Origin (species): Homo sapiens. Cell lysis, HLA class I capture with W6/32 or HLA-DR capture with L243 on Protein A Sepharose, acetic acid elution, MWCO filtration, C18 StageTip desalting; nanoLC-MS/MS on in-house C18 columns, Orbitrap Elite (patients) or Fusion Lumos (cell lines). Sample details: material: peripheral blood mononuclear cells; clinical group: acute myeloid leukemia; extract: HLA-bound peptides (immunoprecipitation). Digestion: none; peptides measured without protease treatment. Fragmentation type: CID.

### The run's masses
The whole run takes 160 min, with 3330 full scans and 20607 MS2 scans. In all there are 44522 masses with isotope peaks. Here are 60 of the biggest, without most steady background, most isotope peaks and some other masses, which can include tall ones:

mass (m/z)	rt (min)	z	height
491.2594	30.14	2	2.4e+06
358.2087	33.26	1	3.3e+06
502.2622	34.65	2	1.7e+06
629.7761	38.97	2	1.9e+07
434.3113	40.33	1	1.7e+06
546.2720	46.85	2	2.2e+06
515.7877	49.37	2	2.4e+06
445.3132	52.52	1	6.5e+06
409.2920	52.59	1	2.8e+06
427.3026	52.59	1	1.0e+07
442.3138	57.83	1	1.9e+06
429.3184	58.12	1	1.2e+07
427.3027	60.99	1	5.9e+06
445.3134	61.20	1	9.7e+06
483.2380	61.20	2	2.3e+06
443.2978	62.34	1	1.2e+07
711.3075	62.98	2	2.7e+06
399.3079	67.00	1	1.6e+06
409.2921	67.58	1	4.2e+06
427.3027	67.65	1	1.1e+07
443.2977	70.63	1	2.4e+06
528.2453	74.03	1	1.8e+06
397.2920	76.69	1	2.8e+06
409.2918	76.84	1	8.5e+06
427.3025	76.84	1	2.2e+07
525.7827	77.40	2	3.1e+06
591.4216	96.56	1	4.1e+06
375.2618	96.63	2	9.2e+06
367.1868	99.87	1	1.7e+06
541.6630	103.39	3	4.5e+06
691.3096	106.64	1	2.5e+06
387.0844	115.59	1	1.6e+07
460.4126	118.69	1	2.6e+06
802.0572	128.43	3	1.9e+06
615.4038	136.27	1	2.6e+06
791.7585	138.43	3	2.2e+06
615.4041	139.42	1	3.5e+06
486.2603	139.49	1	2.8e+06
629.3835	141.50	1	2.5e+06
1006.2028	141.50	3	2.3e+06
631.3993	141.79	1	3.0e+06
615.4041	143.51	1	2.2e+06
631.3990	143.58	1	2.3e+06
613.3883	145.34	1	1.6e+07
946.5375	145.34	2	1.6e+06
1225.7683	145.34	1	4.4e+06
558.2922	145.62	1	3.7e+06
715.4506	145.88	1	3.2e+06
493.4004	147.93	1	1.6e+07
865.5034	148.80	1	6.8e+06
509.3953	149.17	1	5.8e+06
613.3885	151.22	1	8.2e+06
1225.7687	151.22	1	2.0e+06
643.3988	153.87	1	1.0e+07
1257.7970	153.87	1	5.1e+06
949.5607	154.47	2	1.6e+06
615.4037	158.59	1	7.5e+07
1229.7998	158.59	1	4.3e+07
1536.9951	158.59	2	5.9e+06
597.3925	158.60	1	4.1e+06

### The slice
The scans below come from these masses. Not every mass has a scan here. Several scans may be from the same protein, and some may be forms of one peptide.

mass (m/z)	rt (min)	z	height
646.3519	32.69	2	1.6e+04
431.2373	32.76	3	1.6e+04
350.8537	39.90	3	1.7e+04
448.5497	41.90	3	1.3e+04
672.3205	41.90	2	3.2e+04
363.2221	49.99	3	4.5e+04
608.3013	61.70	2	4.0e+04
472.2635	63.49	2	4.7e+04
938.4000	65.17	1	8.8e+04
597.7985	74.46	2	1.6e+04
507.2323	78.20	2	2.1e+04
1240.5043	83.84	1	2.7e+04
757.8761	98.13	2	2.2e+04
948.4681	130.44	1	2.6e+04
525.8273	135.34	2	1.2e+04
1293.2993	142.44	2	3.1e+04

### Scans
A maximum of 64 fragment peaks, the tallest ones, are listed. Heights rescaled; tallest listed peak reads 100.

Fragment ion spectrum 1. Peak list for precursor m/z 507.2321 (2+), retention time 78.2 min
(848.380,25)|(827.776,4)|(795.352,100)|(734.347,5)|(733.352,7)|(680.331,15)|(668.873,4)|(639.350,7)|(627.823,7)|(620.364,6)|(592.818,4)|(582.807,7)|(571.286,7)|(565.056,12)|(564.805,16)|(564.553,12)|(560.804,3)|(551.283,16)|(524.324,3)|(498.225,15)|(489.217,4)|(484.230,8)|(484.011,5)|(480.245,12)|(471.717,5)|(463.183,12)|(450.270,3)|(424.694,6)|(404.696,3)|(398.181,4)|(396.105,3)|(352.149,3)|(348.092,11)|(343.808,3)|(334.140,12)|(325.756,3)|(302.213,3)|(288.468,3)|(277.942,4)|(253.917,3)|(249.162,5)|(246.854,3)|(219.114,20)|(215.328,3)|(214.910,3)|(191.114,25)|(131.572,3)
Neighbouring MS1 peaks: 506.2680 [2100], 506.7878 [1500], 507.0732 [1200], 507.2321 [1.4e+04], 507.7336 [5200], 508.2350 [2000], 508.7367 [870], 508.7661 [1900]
Interpretation: AFDEAKADF
Estimated probability: 0.99
Peaks accounted for:
b2: 219.114
b3: 334.140
y3: 352.149
y7 2+: 398.181
b8 2+: 424.694
b4: 463.183
y8 2+: 471.717
y4: 480.245
prec-H2O 2+: 498.225
y5: 551.283
y6: 680.331
b7: 733.352
y7: 795.352
b8: 848.380

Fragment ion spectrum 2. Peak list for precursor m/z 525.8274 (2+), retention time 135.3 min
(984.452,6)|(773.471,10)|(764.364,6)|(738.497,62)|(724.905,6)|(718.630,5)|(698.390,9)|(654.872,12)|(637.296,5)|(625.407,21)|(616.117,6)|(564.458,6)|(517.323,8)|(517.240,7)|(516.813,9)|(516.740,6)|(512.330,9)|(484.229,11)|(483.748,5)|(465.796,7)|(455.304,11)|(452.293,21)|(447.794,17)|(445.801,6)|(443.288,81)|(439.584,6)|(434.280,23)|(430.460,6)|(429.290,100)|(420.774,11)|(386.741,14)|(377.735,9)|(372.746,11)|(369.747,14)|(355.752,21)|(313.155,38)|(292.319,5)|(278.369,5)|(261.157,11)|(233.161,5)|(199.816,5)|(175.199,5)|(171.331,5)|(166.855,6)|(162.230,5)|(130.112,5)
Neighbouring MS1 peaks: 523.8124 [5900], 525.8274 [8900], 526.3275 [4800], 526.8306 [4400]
Interpretation: GRKLGLLFF
Estimated probability: 0.98
Peaks accounted for:
int. LF: 261.157
y2: 313.155
b7 2+: 369.747
b8-H2O 2+: 434.280
b8 2+: 443.288
b4: 455.304
b5: 512.330
prec-H2O 2+: 516.813
prec-NH3 2+: 517.323
b6: 625.407
b7: 738.497

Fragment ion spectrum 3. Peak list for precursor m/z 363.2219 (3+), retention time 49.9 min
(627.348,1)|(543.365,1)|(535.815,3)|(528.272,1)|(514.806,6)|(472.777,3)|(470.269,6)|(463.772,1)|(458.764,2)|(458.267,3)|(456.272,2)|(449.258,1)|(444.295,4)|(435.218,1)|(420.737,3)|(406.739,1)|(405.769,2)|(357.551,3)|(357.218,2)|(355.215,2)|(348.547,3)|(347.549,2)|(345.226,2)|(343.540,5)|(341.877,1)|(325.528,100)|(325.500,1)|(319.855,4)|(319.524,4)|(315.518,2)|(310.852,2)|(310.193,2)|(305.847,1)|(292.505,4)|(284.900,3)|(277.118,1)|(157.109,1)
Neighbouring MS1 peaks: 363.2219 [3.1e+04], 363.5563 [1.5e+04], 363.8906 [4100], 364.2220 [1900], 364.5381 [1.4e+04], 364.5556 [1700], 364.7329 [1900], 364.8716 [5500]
Interpretation: RRMTVVGRL
Estimated probability: 0.90
Peaks accounted for:
b2 2+: 157.109
y3: 345.226
prec-H2O 3+: 357.218
prec-NH3 3+: 357.551
y4: 444.295
b8-NH3 2+: 470.269
b4-NH3: 528.272
y5: 543.365
b5-NH3: 627.348

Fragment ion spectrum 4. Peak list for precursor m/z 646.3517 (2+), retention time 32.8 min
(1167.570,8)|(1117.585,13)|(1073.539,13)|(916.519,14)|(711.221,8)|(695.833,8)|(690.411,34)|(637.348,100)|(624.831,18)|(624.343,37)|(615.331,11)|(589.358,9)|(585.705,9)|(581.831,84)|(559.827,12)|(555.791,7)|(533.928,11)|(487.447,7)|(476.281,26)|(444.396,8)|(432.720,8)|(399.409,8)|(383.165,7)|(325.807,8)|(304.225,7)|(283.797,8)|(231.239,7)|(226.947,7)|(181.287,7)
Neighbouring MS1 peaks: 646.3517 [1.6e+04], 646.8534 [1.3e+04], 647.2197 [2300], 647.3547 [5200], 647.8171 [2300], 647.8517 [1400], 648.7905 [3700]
Interpretation: ETQSRTITVTR
Estimated probability: 0.99
Peaks accounted for:
y4: 476.281
y10 2+: 581.831
y5: 589.358
prec-H2O 2+: 637.348
y6: 690.411
y8-NH3: 916.519
b10: 1117.585

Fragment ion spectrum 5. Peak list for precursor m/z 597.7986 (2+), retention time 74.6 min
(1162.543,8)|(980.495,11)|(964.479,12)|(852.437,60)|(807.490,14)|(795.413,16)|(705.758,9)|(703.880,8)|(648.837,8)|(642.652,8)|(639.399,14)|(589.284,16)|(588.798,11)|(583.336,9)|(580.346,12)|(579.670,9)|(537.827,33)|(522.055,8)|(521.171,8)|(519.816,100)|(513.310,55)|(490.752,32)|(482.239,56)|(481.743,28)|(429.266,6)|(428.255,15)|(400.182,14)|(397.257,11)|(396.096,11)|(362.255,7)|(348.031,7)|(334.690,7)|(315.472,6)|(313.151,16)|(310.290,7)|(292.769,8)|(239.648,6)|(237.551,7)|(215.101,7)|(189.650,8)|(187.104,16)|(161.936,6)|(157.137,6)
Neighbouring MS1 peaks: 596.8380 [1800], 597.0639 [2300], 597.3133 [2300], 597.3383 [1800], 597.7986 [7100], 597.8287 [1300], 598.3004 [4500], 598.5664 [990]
Interpretation: DVQGPDWHLK
Estimated probability: 0.99
Peaks accounted for:
b2: 215.101
y3: 397.257
b4: 400.182
y8-H2O 2+: 481.743
y8-NH3 2+: 482.239
y8 2+: 490.752
y4: 583.336
prec-H2O 2+: 588.798
prec-NH3 2+: 589.284
y6: 795.413
y7: 852.437
y8: 980.495

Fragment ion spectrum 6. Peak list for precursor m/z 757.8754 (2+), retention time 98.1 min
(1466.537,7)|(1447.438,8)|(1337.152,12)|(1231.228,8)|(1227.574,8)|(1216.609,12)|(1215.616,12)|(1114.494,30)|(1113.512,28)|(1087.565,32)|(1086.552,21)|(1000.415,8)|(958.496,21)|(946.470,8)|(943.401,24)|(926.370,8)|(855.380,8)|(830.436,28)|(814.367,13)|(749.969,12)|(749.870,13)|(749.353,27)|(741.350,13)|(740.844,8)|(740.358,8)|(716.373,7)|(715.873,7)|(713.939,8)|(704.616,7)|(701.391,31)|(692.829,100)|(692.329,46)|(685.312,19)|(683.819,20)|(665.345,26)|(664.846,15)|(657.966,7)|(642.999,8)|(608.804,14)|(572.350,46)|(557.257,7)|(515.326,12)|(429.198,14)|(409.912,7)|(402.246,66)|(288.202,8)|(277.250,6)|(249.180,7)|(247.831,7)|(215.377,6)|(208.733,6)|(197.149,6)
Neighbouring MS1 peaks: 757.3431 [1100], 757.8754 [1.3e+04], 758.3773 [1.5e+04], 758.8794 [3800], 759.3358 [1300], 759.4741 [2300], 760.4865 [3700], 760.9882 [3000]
Interpretation: DALEQQEEGINRL
Estimated probability: 0.99
Peaks accounted for:
y2: 288.202
y3: 402.246
b4: 429.198
y4: 515.326
b5: 557.257
y5: 572.350
y11 2+: 664.846
b12-NH3 2+: 683.819
b6: 685.312
b12 2+: 692.329
y6: 701.391
prec-NH3 2+: 749.353
b7: 814.367
y7: 830.436
b8-NH3: 926.370
b8: 943.401
y8: 958.496
b9: 1000.415
y9: 1086.552
b10: 1113.512

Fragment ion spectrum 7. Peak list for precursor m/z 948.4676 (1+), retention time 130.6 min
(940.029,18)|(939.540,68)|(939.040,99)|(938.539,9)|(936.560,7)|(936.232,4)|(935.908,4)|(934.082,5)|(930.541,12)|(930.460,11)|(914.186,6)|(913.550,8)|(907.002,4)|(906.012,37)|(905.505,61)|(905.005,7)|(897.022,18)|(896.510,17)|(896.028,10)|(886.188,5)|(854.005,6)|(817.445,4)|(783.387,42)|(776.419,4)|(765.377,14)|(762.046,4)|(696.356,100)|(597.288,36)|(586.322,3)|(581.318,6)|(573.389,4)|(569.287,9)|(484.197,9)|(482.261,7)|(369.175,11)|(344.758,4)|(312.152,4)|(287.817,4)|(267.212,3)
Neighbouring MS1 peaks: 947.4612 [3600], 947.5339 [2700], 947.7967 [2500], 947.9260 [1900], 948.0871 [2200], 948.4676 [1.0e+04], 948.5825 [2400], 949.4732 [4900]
Interpretation: DPVGDIVSF
Estimated probability: 0.98
Peaks accounted for:
b3: 312.152
b4: 369.175
int. PVGDI: 482.261
b5: 484.197
b6: 597.288
b7: 696.356
b8-H2O: 765.377
b8: 783.387
prec-H2O: 930.460

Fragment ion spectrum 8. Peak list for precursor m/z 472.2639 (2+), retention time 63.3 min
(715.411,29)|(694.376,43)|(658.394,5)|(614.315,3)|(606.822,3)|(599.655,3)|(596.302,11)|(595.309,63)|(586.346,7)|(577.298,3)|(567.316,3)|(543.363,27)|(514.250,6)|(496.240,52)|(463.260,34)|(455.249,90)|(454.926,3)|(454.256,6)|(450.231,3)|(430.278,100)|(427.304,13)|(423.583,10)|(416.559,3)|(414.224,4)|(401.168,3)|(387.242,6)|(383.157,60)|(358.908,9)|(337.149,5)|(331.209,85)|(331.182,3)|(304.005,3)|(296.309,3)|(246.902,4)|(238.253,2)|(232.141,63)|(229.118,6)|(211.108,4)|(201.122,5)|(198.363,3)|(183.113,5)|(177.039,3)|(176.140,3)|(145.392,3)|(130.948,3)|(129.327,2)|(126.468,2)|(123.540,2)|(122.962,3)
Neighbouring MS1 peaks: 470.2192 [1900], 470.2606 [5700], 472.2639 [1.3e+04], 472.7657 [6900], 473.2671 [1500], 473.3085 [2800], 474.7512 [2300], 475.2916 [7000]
Interpretation: EVGDIVVGR
Estimated probability: 0.99
Peaks accounted for:
a2: 201.122
b2-H2O: 211.108
b2: 229.118
y2: 232.141
y3: 331.209
b4-H2O: 383.157
b4: 401.168
y4: 430.278
prec-H2O 2+: 463.260
b5-H2O: 496.240
b5: 514.250
y5: 543.363
b6-H2O: 595.309
y6: 658.394
b7-H2O: 694.376
y7: 715.411

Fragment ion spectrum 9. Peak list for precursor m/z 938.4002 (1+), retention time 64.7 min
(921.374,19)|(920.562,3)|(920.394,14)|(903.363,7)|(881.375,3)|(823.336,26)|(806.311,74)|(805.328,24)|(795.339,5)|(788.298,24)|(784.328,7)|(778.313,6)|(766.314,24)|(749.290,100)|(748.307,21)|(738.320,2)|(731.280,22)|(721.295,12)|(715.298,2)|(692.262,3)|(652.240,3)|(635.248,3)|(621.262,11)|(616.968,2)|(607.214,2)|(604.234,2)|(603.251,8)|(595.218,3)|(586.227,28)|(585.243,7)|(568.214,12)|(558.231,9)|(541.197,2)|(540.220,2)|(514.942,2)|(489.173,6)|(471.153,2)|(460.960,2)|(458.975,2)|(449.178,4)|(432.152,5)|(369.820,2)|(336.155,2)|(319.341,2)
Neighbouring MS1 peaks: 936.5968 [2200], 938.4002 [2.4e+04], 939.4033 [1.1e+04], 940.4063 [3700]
Interpretation: GPYGGGNYGP
Estimated probability: 0.99
Peaks accounted for:
y3: 336.155
b7-H2O: 585.243
b7-NH3: 586.227
b7: 603.251
y7-NH3: 604.234
y7: 621.262
a8: 738.320
b8-H2O: 748.307
b8-NH3: 749.290
b8: 766.314
y8: 784.328
a9: 795.339
b9-H2O: 805.328
b9-NH3: 806.311
b9: 823.336
y9: 881.375
prec-H2O: 920.394
prec-NH3: 921.374

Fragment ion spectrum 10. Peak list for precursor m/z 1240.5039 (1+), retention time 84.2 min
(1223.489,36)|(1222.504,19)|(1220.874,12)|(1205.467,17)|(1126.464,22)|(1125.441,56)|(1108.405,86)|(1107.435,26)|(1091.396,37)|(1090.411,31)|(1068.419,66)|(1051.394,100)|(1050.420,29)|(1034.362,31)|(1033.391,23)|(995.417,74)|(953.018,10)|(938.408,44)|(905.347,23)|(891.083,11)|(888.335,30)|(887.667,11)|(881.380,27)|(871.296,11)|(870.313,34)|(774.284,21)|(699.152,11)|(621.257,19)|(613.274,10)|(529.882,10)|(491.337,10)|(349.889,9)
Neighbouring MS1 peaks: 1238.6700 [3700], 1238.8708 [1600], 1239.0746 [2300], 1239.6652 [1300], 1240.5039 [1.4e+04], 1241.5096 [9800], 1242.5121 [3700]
Compared with scan 9, this peptide measures about 302.10 Da heavier. Shared peaks include that scan's y7 and y9. Moved by the same mass: scan 9's b7 to 905.347 (b10 here), b8 to 1068.419 (b11 here), b9 to 1125.441 (b12 here).
Interpretation: NMGGPYGGGNYGP
Estimated probability: 0.99
Peaks accounted for:
y7: 621.257
b9-NH3: 774.284
y9: 881.380
b10-NH3: 888.335
b10: 905.347
y10: 938.408
y11: 995.417
b11-H2O: 1050.420
b11-NH3: 1051.394
b11: 1068.419
b12-H2O: 1107.435
b12-NH3: 1108.405
b12: 1125.441
y12: 1126.464
prec-H2O: 1222.504
prec-NH3: 1223.489

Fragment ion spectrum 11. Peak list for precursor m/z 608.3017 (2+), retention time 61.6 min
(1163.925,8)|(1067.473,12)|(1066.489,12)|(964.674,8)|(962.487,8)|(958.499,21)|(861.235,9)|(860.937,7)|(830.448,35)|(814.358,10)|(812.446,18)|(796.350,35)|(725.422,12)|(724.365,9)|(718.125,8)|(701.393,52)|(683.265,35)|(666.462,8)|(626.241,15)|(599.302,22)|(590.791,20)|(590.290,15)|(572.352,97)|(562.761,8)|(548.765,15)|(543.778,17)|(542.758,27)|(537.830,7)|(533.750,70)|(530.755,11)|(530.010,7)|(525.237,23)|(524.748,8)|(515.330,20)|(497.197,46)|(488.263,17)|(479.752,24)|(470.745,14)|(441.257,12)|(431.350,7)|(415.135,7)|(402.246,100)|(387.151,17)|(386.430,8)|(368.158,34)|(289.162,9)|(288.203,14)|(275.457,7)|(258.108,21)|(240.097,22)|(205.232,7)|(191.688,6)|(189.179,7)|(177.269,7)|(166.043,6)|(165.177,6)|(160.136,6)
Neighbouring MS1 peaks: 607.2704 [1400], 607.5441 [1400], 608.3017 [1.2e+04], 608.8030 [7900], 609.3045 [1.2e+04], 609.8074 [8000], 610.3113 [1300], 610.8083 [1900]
Compared with scan 6, the neutral mass is about 299.15 Da lighter. The peaks in common include that scan's y2, y3, y4, y5, y6 and y8. Shifted by that mass, divided by the ion's charge: scan 6's b5 to 258.108 (b2 here), b10 to 814.358 (b7 here), b12 2+ to 542.758 (b9 2+ here).
Interpretation: EQQEEGINRL
Estimated probability: 0.99
Peaks accounted for:
b2-H2O: 240.097
b2: 258.108
y2: 288.203
b3-H2O: 368.158
int. QEE: 387.151
y3: 402.246
int. GINR: 441.257
y8-H2O 2+: 470.745
y8 2+: 479.752
b4-H2O: 497.197
y4: 515.330
b9-H2O 2+: 533.750
b9 2+: 542.758
y9 2+: 543.778
y5: 572.352
prec-H2O 2+: 599.302
b5-H2O: 626.241
b6-H2O: 683.265
y6: 701.393
b7-H2O: 796.350
b7: 814.358
y8: 958.499
b9-H2O: 1066.489
b9-NH3: 1067.473

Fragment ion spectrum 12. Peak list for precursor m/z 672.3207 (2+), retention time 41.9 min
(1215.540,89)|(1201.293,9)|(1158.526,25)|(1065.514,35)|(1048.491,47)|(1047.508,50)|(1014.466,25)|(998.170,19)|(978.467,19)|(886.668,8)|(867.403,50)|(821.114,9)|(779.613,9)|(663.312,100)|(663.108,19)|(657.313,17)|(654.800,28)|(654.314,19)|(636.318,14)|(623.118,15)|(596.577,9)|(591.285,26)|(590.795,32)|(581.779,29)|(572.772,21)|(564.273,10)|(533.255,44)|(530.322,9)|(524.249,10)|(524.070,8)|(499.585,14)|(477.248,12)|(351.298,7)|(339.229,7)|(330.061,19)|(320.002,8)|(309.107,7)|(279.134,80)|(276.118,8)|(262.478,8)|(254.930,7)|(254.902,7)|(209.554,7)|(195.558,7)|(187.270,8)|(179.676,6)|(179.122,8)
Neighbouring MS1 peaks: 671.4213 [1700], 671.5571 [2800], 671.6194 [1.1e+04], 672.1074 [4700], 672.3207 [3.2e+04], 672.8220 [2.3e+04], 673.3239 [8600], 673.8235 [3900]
Interpretation: KGGSFGGRSSGSPY
Estimated probability: 0.99
Peaks accounted for:
y2: 279.134
b5: 477.248
b12-H2O 2+: 524.249
b12 2+: 533.255
b13-H2O 2+: 572.772
b13 2+: 581.779
b7: 591.285
prec-H2O 2+: 663.312
y9: 867.403
b11: 978.467
y10: 1014.466
b12-H2O: 1047.508
b12-NH3: 1048.491
b12: 1065.514
y12: 1158.526
y13: 1215.540

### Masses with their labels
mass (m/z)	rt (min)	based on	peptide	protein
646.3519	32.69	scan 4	ETQSRTITVTR	AHNAK
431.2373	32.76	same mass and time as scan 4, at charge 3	ETQSRTITVTR	AHNAK
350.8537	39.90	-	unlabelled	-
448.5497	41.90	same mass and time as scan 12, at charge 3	KGGSFGGRSSGSPY	HNRNPA3
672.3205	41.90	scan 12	KGGSFGGRSSGSPY	HNRNPA3
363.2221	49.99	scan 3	RRMTVVGRL	FAF2
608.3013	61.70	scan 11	EQQEEGINRL	ARL6IP5
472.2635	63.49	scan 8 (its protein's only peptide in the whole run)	EVGDIVVGR	EXOSC2 (rests on one peptide)
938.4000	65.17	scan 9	GPYGGGNYGP	HNRNPA2B1
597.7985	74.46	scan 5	DVQGPDWHLK	AHNAK
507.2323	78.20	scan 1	AFDEAKADF	SERPINB8
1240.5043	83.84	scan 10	NMGGPYGGGNYGP	HNRNPA2B1
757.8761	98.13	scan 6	DALEQQEEGINRL	ARL6IP5
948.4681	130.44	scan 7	DPVGDIVSF	FAF2
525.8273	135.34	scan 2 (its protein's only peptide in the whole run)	GRKLGLLFF	YIF1B (rests on one peptide)
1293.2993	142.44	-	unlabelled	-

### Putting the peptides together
- Scans 3 and 7: 2 peptides of FAS-associated factor 2 (FAF2, Q96CS3). These scans cover residues 131-139 and 241-249 of its 445 residues.
- Scans 4 and 5: 2 peptides of Neuroblast differentiation-associated protein AHNAK (AHNAK, Q09666). These scans cover residues 145-155 and 3140-3149 of its 5890 residues.
- Scans 6 and 11: 2 peptides of PRA1 family protein 3 (ARL6IP5, O75915). These scans cover residues 167-179 of its 188 residues.
- Scans 9 and 10: 2 peptides of Heterogeneous nuclear ribonucleoproteins A2/B1 (HNRNPA2B1, P22626). These scans cover residues 326-338 of its 353 residues.